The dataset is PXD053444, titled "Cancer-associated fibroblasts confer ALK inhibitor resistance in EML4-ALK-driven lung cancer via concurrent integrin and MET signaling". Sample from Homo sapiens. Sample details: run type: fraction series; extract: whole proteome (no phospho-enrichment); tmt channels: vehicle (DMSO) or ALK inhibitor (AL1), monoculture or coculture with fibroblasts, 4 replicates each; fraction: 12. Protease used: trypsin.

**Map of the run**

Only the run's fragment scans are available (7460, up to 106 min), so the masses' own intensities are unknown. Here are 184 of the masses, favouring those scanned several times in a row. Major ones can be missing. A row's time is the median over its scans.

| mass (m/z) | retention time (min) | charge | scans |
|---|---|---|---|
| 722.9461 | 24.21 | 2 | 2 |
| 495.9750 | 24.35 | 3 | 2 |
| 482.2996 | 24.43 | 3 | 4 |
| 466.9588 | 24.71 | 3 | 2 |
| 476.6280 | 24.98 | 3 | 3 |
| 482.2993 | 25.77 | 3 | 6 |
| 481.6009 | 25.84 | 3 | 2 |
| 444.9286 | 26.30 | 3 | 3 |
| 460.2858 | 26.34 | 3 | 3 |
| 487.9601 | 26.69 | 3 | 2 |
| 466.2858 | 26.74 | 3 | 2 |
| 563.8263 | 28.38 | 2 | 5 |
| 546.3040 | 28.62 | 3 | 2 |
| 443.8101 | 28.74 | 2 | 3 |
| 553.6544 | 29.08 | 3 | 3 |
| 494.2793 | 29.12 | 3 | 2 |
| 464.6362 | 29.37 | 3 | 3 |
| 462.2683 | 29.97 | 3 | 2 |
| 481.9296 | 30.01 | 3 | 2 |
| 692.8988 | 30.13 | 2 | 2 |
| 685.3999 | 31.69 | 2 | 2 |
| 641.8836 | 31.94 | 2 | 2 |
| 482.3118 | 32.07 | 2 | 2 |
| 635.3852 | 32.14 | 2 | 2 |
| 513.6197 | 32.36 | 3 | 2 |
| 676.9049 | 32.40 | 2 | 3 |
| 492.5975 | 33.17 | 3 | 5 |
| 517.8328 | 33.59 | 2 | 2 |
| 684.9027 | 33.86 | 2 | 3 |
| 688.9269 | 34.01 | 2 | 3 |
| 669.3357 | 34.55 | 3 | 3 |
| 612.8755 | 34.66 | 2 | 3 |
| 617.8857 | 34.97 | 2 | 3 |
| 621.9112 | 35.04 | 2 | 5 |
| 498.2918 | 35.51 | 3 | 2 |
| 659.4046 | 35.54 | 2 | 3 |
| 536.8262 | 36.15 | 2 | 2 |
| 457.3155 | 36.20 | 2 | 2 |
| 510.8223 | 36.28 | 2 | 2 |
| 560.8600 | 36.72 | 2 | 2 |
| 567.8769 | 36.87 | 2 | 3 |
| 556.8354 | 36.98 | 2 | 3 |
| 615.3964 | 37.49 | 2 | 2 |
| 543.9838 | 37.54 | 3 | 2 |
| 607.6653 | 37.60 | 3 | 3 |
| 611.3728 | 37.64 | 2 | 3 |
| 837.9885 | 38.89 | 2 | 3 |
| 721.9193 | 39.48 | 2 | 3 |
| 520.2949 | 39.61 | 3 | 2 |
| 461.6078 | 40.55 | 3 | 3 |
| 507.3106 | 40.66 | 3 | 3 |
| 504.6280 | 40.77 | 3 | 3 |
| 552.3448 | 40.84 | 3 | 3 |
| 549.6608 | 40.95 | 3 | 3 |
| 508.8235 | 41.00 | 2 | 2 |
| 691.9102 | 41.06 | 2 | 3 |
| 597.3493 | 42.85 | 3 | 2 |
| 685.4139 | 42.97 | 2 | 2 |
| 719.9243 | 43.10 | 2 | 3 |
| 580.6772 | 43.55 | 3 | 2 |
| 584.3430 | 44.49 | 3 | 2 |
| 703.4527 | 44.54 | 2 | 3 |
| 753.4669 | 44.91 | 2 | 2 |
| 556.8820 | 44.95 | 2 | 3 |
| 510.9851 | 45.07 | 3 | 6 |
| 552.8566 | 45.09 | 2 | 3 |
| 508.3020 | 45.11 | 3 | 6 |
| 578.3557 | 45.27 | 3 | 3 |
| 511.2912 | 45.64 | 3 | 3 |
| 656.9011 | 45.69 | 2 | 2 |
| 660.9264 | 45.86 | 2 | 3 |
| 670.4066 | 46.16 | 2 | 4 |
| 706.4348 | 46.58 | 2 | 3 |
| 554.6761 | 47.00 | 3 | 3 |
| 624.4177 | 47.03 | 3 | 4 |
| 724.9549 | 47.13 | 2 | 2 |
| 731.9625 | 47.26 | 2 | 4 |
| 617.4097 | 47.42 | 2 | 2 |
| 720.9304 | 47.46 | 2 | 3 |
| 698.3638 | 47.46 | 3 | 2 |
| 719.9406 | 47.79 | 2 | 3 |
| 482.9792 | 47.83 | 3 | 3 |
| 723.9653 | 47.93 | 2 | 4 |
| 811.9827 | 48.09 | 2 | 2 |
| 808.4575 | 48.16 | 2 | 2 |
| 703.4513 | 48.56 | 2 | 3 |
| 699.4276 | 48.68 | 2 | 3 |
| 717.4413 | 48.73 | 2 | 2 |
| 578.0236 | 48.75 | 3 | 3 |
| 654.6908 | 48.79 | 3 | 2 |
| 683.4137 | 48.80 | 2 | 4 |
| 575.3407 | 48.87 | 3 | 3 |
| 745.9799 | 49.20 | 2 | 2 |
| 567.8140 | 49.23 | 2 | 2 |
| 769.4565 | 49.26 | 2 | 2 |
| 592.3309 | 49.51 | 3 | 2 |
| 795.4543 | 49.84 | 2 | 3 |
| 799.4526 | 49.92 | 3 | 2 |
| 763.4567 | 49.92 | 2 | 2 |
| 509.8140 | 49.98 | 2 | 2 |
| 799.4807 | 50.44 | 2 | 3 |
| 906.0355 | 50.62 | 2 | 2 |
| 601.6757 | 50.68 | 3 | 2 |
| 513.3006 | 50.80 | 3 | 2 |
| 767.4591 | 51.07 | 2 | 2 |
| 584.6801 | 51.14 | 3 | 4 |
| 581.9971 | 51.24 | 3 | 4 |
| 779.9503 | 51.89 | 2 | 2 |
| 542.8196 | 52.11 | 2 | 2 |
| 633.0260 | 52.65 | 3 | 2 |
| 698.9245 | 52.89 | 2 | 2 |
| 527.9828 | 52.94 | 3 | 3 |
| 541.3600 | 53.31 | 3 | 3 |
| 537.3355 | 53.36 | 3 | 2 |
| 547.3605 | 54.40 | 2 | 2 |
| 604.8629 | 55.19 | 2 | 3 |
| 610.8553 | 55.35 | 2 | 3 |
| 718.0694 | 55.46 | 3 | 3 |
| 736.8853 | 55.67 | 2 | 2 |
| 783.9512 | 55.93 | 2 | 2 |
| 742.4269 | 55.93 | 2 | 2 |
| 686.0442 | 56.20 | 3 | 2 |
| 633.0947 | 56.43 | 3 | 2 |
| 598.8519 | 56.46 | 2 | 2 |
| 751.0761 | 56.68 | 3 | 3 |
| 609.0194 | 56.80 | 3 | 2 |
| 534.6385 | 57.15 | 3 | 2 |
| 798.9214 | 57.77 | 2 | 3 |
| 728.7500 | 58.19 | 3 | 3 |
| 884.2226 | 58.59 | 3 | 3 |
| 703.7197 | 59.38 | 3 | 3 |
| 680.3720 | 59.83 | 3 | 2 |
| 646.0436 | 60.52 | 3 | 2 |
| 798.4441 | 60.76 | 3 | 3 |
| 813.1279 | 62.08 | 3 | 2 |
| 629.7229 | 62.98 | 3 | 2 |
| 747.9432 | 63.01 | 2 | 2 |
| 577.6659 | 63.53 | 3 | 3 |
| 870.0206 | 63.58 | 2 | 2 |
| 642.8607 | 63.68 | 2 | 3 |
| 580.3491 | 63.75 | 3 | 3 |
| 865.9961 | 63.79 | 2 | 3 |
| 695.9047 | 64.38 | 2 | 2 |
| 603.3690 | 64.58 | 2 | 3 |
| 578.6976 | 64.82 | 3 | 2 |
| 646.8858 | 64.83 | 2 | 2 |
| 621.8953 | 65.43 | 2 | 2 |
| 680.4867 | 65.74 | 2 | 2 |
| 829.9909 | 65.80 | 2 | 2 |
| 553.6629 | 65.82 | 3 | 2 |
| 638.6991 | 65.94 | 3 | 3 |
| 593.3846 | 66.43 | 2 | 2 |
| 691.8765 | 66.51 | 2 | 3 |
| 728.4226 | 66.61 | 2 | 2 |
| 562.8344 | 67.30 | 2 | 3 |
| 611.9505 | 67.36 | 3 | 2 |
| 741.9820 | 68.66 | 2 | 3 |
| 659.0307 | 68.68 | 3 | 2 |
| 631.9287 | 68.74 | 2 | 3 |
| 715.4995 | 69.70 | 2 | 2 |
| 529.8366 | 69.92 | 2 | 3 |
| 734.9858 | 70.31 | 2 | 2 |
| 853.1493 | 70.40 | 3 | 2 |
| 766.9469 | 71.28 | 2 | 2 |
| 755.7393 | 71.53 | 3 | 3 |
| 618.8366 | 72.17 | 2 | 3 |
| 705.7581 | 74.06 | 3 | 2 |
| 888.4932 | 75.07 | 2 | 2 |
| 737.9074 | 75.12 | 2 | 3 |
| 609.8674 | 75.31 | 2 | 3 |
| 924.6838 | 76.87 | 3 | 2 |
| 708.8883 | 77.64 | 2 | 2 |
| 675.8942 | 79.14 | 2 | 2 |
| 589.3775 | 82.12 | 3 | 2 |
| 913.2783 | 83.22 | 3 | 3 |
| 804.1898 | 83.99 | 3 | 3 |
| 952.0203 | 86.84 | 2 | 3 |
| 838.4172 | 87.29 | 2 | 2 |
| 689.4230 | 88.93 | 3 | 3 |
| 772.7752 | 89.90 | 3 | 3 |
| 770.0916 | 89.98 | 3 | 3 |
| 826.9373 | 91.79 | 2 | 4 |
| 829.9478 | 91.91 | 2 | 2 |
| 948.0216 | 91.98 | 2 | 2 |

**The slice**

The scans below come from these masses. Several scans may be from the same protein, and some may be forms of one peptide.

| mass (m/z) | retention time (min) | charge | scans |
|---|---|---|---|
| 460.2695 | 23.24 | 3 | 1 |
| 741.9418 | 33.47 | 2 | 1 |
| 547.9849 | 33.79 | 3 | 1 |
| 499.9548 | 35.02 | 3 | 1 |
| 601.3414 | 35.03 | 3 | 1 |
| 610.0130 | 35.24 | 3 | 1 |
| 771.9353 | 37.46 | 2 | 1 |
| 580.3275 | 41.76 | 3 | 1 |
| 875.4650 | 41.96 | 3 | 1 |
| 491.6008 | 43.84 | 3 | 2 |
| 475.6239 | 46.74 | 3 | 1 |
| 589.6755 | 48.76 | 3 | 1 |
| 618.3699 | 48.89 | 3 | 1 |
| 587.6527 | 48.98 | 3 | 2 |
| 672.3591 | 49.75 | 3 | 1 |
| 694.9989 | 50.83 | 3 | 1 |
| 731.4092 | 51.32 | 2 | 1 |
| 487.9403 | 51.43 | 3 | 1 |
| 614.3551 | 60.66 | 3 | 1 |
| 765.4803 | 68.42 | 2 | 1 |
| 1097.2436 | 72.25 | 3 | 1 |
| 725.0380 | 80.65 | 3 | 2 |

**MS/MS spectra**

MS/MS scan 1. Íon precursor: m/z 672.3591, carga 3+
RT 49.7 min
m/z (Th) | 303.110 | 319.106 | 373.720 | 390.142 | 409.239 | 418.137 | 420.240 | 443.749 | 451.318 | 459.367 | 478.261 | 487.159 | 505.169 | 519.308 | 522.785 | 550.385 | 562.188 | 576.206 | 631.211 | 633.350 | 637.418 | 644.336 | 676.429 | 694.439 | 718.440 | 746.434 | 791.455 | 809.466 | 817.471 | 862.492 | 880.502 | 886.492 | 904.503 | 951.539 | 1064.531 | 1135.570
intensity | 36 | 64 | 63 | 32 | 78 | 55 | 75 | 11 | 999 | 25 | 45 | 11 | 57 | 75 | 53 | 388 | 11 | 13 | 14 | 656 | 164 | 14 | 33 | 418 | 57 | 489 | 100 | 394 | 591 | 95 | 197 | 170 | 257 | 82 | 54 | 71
What it could be:
- [TMTpro]-DVNLASC[Carbamidomethyl]AADGSVK[TMTpro], probability 0.99
Fragment matches: y1 = 451.318 | y2 = 550.385 | y3 = 637.418 | y4 = 694.439 | y5 = 809.466 | y6 = 880.502 | y7 = 951.539 | b1 = 420.240 | b2 = 519.308 | b3 = 633.350 | b4 = 746.434 | b5 = 817.471 | b6 = 904.503 | b7 = 1064.531 | b8 = 1135.570 | y4-H2O = 676.429 | y5-H2O = 791.455 | y6-H2O = 862.492 | b6-H2O = 886.492 | a4 = 718.440 | internal C[Carbamidomethyl]AA = 303.110 | internal ASC[Carbamidomethyl] = 319.106 | internal ASC[Carbamidomethyl]A = 390.142 | internal C[Carbamidomethyl]AAD = 418.137

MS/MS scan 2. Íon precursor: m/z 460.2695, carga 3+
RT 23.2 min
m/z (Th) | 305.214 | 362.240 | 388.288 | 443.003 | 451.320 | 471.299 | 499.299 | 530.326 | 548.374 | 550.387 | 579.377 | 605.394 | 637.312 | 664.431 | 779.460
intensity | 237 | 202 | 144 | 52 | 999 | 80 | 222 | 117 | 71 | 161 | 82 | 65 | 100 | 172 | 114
What it could be:
- [TMTpro]-GHTDNVK[TMTpro], probability 0.99
Fragment matches: y1 = 451.320 | y2 = 550.387 | y3 = 664.431 | y4 = 779.460 | b1 = 362.240 | b2 = 499.299 | a2 = 471.299 | intact tag = 305.214

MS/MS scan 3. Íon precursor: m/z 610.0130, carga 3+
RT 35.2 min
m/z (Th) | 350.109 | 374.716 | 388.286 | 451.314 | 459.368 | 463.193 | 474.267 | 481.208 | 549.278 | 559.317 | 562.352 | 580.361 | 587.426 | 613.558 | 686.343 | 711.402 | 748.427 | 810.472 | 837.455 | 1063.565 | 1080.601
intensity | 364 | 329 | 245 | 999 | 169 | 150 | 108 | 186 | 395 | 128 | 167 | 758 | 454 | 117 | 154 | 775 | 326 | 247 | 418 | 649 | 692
What it could be:
- [TMTpro]-ARTDQAAVMEK[TMTpro], probability 0.99
Fragment matches: y1 = 451.314 | y2 = 580.361 | y3 = 711.402 | y4 = 810.472 | y7 = 1080.601 | b4 = 748.427 | b4^2+ = 374.716 | b6^2+ = 474.267 | b8^2+ = 559.317 | y2-H2O = 562.352 | y7-NH3 = 1063.565

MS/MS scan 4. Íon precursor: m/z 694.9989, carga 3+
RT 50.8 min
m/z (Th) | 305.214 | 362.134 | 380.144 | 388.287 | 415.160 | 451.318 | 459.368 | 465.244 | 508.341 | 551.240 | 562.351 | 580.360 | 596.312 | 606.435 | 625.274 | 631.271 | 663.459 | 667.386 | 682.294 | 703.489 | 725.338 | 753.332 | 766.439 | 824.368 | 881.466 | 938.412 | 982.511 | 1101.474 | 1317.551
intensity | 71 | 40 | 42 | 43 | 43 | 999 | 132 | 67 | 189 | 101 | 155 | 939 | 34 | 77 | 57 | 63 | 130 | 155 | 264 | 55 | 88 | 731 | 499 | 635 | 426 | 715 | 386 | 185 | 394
What it could be:
- [TMTpro]-C[Carbamidomethyl]C[Carbamidomethyl]GAANYTDWEK[TMTpro], probability 0.99
Fragment matches: y1 = 451.318 | y2 = 580.360 | y3 = 766.439 | y4 = 881.466 | y5 = 982.511 | b1 = 465.244 | b2 = 625.274 | b3 = 682.294 | b4 = 753.332 | b5 = 824.368 | b6 = 938.412 | b7 = 1101.474 | b9 = 1317.551 | y2-H2O = 562.351 | a4 = 725.338 | internal YTD-H2O = 362.134 | internal YTD = 380.144 | intact tag = 305.214

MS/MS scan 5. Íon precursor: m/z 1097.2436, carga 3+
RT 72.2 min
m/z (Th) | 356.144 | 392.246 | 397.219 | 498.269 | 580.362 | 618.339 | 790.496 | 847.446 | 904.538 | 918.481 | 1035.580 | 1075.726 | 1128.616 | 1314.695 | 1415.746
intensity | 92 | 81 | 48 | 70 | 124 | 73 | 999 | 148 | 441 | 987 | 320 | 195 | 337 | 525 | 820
What it could be:
- [TMTpro]-SPETQAPLWTPEEINQGAMNPLEK[TMTpro] selected as M+1, probability 0.85
- another sequence or form, probability 0.15
Fragment matches: y2 = 580.362 | y4 = 790.496 | y5 = 904.538 | y6 = 1035.580 | b1 = 392.246 | b3 = 618.339 | b5 = 847.446 | b6 = 918.481 | b8 = 1128.616 | b9 = 1314.695 | b10 = 1415.746 | internal PEE = 356.144 | internal PLW = 397.219 | internal PLWT = 498.269

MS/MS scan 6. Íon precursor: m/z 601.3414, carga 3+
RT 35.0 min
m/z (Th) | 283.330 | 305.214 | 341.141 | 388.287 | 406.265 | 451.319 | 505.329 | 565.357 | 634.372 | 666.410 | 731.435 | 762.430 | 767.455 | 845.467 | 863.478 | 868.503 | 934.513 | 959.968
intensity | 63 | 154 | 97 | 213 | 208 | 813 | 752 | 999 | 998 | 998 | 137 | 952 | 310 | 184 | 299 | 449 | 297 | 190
What it could be:
- [TMTpro]-TVEQTATTTNK[TMTpro], probability 0.99
Fragment matches: y1 = 451.319 | y2 = 565.357 | y3 = 666.410 | y4 = 767.455 | y5 = 868.503 | b1 = 406.265 | b2 = 505.329 | b3 = 634.372 | b4 = 762.430 | b5 = 863.478 | b6 = 934.513 | b5-H2O = 845.467 | intact tag = 305.214

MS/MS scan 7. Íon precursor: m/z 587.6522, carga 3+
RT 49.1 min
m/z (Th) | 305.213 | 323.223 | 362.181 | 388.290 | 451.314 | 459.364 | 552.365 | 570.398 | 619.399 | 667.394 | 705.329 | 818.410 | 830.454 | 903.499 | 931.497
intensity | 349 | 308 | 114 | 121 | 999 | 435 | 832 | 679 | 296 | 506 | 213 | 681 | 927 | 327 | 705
What it could be:
- TGENFRLIYDTK[TMTpro], probability 0.99
Fragment matches: y1 = 451.314 | y2 = 552.365 | y3 = 667.394 | y4 = 830.454 | b6 = 705.329 | b7 = 818.410 | b8 = 931.497 | a8 = 903.499 | intact tag = 305.213

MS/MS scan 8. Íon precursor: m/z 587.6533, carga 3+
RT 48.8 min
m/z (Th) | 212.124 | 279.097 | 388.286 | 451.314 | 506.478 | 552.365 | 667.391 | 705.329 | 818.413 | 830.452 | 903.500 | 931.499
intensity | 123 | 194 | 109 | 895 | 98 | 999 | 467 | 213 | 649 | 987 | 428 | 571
Same precursor as scan 7 and at about the same time. Recurring here: that scan's b6, b7, b8, y1, y2, y3 and y4.
What it could be:
- TGENFRLIYDTK[TMTpro], probability 0.99
Fragment matches: y1 = 451.314 | y2 = 552.365 | y3 = 667.391 | y4 = 830.452 | b6 = 705.329 | b7 = 818.413 | b8 = 931.499 | a8 = 903.500 | internal YD = 279.097

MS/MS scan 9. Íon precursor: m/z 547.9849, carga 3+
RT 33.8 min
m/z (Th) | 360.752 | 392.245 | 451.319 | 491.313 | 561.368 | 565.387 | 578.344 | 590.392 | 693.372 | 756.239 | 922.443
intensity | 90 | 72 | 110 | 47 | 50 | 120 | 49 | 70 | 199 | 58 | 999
What it could be:
- [TMTpro]-SVSDNDIRK[TMTpro], probability 0.99
Fragment matches: y1 = 451.319 | y3^2+ = 360.752 | b1 = 392.245 | b2 = 491.313 | b3 = 578.344 | b4 = 693.372 | b6 = 922.443 | y2-NH3 = 590.392

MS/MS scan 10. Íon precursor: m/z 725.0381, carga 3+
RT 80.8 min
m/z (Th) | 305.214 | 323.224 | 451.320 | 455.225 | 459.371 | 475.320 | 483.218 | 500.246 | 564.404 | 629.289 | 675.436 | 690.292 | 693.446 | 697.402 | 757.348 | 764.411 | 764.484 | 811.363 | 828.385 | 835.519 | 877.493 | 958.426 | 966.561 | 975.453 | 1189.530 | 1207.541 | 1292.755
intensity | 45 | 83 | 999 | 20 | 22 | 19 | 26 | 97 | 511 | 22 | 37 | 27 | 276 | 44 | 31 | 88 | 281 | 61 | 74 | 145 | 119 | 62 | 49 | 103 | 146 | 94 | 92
What it could be:
- NATNVEQAFMTMAAEIK[TMTpro], probability 0.99
Fragment matches: y1 = 451.320 | y2 = 564.404 | y3 = 693.446 | y4 = 764.484 | y5 = 835.519 | y6 = 966.561 | b5 = 500.246 | b6 = 629.289 | b7 = 757.348 | b8 = 828.385 | b9 = 975.453 | b11 = 1207.541 | y3-H2O = 675.436 | b5-NH3 = 483.218 | b8-NH3 = 811.363 | b9-NH3 = 958.426 | b11-H2O = 1189.530 | intact tag = 305.214

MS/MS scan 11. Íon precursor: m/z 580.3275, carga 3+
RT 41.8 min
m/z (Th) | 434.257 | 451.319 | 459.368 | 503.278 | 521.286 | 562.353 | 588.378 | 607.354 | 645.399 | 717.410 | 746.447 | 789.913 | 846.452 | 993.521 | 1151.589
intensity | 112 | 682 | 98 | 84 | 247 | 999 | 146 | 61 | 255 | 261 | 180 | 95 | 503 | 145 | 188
What it could be:
- [TMTpro]-ESPVEFTGHK[TMTpro], probability 0.99
Fragment matches: y1 = 451.319 | y2 = 588.378 | y3 = 645.399 | y4 = 746.447 | b1 = 434.257 | b2 = 521.286 | b4 = 717.410 | b5 = 846.452 | b6 = 993.521 | b8 = 1151.589 | b2-H2O = 503.278

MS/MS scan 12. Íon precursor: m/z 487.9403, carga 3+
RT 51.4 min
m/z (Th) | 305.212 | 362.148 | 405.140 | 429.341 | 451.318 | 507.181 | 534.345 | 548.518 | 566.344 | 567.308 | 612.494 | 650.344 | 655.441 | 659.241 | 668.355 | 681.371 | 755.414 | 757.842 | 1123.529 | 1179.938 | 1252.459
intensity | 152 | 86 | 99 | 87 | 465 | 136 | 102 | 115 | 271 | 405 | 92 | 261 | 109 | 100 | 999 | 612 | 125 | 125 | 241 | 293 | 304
What it could be:
- [TMTpro]-FDTIDDK[TMTpro], probability 0.98
Fragment matches: y1 = 451.318 | y2 = 566.344 | y3 = 681.371 | b2 = 567.308 | b3 = 668.355 | b3-H2O = 650.344 | intact tag = 305.212

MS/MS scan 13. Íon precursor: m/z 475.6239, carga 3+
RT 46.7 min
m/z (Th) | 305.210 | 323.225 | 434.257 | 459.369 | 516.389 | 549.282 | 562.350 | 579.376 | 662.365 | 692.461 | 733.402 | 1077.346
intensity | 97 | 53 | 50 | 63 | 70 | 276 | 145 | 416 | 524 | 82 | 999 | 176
What it could be:
- [TMTpro]-EDLAIQK[TMTpro], probability 0.50
- [TMTpro]-EDIALQK[TMTpro], probability 0.50
Leucine and isoleucine cannot be told apart here.
Fragment matches (best match): y2 = 579.376 | y3 = 692.461 | b1 = 434.257 | b2 = 549.282 | b3 = 662.365 | b4 = 733.402 | y2-NH3 = 562.350

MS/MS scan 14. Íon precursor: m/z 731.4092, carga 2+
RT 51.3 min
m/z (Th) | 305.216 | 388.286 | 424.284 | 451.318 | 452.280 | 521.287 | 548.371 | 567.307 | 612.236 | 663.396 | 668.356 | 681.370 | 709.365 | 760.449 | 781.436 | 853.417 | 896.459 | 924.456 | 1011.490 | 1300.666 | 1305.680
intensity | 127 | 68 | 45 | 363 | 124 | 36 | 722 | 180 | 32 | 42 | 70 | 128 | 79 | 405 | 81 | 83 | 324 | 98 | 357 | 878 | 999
The same neutral mass as scan 12, in a different charge state and at about the same time. Shared peaks include that scan's b2, b3, y1 and y3.
What it could be:
- [TMTpro]-FDTIDDK[TMTpro], probability 0.99
Fragment matches: y1 = 451.318 | y3 = 681.370 | b1 = 452.280 | b2 = 567.307 | b3 = 668.356 | b4 = 781.436 | b5 = 896.459 | b6 = 1011.490 | a1 = 424.284
Further peaks fit a co-eluting peptide: [TMTpro]-SESTSGATQFMPDPK[TMTpro] (3+), giving b2 = 521.287 | y2 = 548.371 | y3 = 663.396 | b4 = 709.365 | y4 = 760.449 | b6 = 853.417 | b7 = 924.456

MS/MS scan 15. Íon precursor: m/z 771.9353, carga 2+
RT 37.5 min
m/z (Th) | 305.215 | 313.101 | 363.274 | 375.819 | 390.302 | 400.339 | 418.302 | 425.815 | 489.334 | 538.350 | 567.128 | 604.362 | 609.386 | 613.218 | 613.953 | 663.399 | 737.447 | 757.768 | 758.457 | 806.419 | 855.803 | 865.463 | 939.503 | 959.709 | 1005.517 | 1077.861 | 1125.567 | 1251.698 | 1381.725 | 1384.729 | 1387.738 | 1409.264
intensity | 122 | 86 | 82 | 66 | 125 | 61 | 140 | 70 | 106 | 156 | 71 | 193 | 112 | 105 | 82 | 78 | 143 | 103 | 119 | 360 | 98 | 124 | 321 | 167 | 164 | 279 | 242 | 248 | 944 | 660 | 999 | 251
What it could be:
- [TMTpro]-LADSDQASK[TMTpro], probability 0.99
Fragment matches: y2 = 538.350 | y3 = 609.386 | y4 = 737.447 | y6 = 939.503 | y8 = 1125.567 | b1 = 418.302 | b2 = 489.334 | b3 = 604.362 | b5 = 806.419 | b7 = 1005.517 | a1 = 390.302 | intact tag = 305.215

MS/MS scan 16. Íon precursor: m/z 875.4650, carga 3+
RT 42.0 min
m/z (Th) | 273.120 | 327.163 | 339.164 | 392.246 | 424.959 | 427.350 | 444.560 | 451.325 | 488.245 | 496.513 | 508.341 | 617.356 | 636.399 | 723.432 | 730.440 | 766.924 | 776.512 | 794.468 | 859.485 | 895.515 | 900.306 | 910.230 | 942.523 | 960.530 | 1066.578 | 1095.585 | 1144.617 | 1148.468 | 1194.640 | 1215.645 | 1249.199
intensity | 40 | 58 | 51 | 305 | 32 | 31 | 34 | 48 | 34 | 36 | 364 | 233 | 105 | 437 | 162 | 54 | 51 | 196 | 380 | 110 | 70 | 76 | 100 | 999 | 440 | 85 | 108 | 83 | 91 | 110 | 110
What it could be:
- [TMTpro]-SPGALETPSAAGSQGNTASQGK[TMTpro], probability 0.99
Fragment matches: y2 = 508.341 | y3 = 636.399 | y4 = 723.432 | y5 = 794.468 | y6 = 895.515 | y8 = 1066.578 | y9 = 1194.640 | b1 = 392.246 | b4 = 617.356 | b5 = 730.440 | b6 = 859.485 | b7 = 960.530 | b9 = 1144.617 | b10 = 1215.645 | b7-H2O = 942.523 | internal GSQ = 273.120

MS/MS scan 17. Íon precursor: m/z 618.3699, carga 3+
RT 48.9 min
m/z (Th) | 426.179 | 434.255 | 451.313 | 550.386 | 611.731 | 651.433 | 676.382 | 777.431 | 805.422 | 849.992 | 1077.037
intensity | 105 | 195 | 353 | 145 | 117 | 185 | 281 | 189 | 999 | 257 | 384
What it could be:
- [TMTpro]-ELEELRQTVK[TMTpro], probability 0.99
Fragment matches: y1 = 451.313 | y2 = 550.386 | y3 = 651.433 | b1 = 434.255 | b3 = 676.382 | b4 = 805.422 | a4 = 777.431

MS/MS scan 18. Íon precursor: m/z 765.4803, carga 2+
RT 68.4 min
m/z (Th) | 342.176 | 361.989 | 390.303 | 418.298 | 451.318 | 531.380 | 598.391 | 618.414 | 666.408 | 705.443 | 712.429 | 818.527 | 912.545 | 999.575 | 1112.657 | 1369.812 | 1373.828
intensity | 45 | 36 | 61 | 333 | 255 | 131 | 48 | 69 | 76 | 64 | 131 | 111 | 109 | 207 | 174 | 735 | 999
What it could be:
- [TMTpro]-LLSSLGGFK[TMTpro], probability 0.99
Fragment matches: y1 = 451.318 | y2 = 598.391 | y4 = 712.429 | y6 = 912.545 | y7 = 999.575 | y8 = 1112.657 | b1 = 418.298 | b2 = 531.380 | b3 = 618.414 | b4 = 705.443 | b5 = 818.527 | a1 = 390.303

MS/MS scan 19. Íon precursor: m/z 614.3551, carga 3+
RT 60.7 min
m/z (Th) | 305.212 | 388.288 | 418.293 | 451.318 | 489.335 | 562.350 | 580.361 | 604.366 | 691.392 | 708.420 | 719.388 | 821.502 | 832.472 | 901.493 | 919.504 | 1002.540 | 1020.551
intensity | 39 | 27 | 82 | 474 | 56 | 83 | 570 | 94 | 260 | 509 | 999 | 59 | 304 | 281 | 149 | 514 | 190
What it could be:
- [TMTpro]-LADDLSTLQEK[TMTpro], probability 0.99
Fragment matches: y1 = 451.318 | y2 = 580.361 | y3 = 708.420 | y4 = 821.502 | b2 = 489.335 | b3 = 604.366 | b4 = 719.388 | b5 = 832.472 | b6 = 919.504 | b7 = 1020.551 | y2-H2O = 562.350 | y3-NH3 = 691.392 | b6-H2O = 901.493 | b7-H2O = 1002.540 | intact tag = 305.212

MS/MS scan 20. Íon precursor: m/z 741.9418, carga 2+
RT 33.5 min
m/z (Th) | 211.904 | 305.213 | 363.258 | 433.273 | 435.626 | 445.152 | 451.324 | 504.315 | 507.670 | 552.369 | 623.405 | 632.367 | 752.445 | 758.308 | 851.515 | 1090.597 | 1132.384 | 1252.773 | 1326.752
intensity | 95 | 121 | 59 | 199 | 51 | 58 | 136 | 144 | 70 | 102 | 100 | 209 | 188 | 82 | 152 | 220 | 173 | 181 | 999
What it could be:
- [TMTpro]-QAQVEATK[TMTpro], probability 0.99
Fragment matches: y1 = 451.324 | y2 = 552.369 | y3 = 623.405 | y4 = 752.445 | y5 = 851.515 | b1 = 433.273 | b2 = 504.315 | b3 = 632.367 | intact tag = 305.213

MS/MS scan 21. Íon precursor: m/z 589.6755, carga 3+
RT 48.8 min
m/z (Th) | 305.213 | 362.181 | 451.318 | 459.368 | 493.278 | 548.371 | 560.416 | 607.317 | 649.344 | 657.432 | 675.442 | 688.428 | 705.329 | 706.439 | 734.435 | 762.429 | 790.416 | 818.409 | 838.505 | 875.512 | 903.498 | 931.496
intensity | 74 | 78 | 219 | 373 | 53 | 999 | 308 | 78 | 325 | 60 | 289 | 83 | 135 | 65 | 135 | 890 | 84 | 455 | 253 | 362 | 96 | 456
What it could be:
- [TMTpro]-ETGGILGEGTPK[TMTpro], probability 0.99
Fragment matches: y1 = 451.318 | y2 = 548.371 | y4 = 706.439 | b4 = 649.344 | b5 = 762.429 | b6 = 875.512 | y4-H2O = 688.428 | a5 = 734.435 | intact tag = 305.213

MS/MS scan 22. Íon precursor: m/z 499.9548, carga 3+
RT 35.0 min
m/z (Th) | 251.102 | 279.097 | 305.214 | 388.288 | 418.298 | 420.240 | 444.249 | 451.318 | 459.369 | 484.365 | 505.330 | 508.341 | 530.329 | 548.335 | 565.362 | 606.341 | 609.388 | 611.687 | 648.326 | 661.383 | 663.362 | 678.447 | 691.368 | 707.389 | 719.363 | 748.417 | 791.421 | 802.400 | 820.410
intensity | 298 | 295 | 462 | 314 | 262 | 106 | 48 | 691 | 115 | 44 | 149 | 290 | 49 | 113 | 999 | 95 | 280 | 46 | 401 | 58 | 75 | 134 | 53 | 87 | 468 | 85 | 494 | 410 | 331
What it could be:
- [TMTpro]-DNGGATINK[TMTpro], probability 0.99
Fragment matches: y1 = 451.318 | y2 = 565.362 | y3 = 678.447 | b1 = 420.240 | b4 = 648.326 | b5 = 719.363 | b6 = 820.410 | y2-NH3 = 548.335 | b6-H2O = 802.400 | a5 = 691.368 | intact tag = 305.214

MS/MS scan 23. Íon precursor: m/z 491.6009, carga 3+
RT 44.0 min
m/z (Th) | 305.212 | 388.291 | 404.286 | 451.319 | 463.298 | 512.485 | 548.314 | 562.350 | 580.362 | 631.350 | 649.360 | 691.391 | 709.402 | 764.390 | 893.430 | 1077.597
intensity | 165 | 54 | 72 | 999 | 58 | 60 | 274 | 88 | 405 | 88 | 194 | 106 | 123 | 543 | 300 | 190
What it could be:
- [TMTpro]-WGTDEEK[TMTpro], probability 0.99
Fragment matches: y1 = 451.319 | y2 = 580.362 | y3 = 709.402 | b2 = 548.314 | b3 = 649.360 | b4 = 764.390 | b5 = 893.430 | y2-H2O = 562.350 | y3-H2O = 691.391 | b3-H2O = 631.350 | a1 = 463.298 | intact tag = 305.212

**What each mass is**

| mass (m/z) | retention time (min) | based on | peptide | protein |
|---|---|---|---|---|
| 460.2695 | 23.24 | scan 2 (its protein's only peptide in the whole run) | [TMTpro]-GHTDNVK[TMTpro] | WDR48 (rests on one peptide) |
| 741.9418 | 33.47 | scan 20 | [TMTpro]-QAQVEATK[TMTpro] | PITRM1 |
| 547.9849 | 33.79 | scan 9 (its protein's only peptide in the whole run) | [TMTpro]-SVSDNDIRK[TMTpro] | VCP (rests on one peptide) |
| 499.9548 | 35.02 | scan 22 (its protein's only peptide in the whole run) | [TMTpro]-DNGGATINK[TMTpro] | FNDC3A (rests on one peptide) |
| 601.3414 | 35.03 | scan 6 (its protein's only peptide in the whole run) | [TMTpro]-TVEQTATTTNK[TMTpro] | SNRPB2 (rests on one peptide) |
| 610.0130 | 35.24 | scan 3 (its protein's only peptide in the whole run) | [TMTpro]-ARTDQAAVMEK[TMTpro] | PEAK1 (rests on one peptide) |
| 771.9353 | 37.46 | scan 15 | [TMTpro]-LADSDQASK[TMTpro] | NUMA1 |
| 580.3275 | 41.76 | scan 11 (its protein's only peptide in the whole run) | [TMTpro]-ESPVEFTGHK[TMTpro] | NOL9 (rests on one peptide) |
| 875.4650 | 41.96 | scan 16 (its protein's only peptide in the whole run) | [TMTpro]-SPGALETPSAAGSQGNTASQGK[TMTpro] | PALM2AKAP2 (rests on one peptide) |
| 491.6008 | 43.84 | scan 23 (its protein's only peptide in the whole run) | [TMTpro]-WGTDEEK[TMTpro] | ANXA5 (rests on one peptide) |
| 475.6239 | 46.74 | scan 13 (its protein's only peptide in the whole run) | [TMTpro]-EDLAIQK[TMTpro] (I or L uncertain) | RMDN3 (or a close relative) (rests on one peptide) |
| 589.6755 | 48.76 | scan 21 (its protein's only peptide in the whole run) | [TMTpro]-ETGGILGEGTPK[TMTpro] | CLCC1 (rests on one peptide) |
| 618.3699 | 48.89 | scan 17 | [TMTpro]-ELEELRQTVK[TMTpro] | NUMA1 |
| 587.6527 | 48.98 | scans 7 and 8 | TGENFRLIYDTK[TMTpro] | RPS4X |
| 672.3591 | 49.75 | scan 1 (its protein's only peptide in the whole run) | [TMTpro]-DVNLASC[Carbamidomethyl]AADGSVK[TMTpro] | PRPF4 (rests on one peptide) |
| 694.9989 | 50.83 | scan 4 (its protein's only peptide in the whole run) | [TMTpro]-C[Carbamidomethyl]C[Carbamidomethyl]GAANYTDWEK[TMTpro] | CD63 (rests on one peptide) |
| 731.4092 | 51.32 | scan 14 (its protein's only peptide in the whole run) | [TMTpro]-FDTIDDK[TMTpro] | SRPRA (rests on one peptide) |
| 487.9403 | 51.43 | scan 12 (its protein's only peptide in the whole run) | [TMTpro]-FDTIDDK[TMTpro] | SRPRA (rests on one peptide) |
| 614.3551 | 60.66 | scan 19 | [TMTpro]-LADDLSTLQEK[TMTpro] | NUMA1 |
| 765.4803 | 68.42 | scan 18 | [TMTpro]-LLSSLGGFK[TMTpro] | GCN1 |
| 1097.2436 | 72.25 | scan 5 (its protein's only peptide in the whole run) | [TMTpro]-SPETQAPLWTPEEINQGAMNPLEK[TMTpro] selected as M+1 | NES (rests on one peptide) |
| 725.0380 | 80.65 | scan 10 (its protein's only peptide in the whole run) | NATNVEQAFMTMAAEIK[TMTpro] | RAB1B (or a close relative) (rests on one peptide) |

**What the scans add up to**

- Scans 15, 17 and 19: 3 peptides of Nuclear mitotic apparatus protein 1 (NUMA1, Q14980). These scans cover residues 898-908, 1079-1088 and 1558-1566 of its 2115 residues.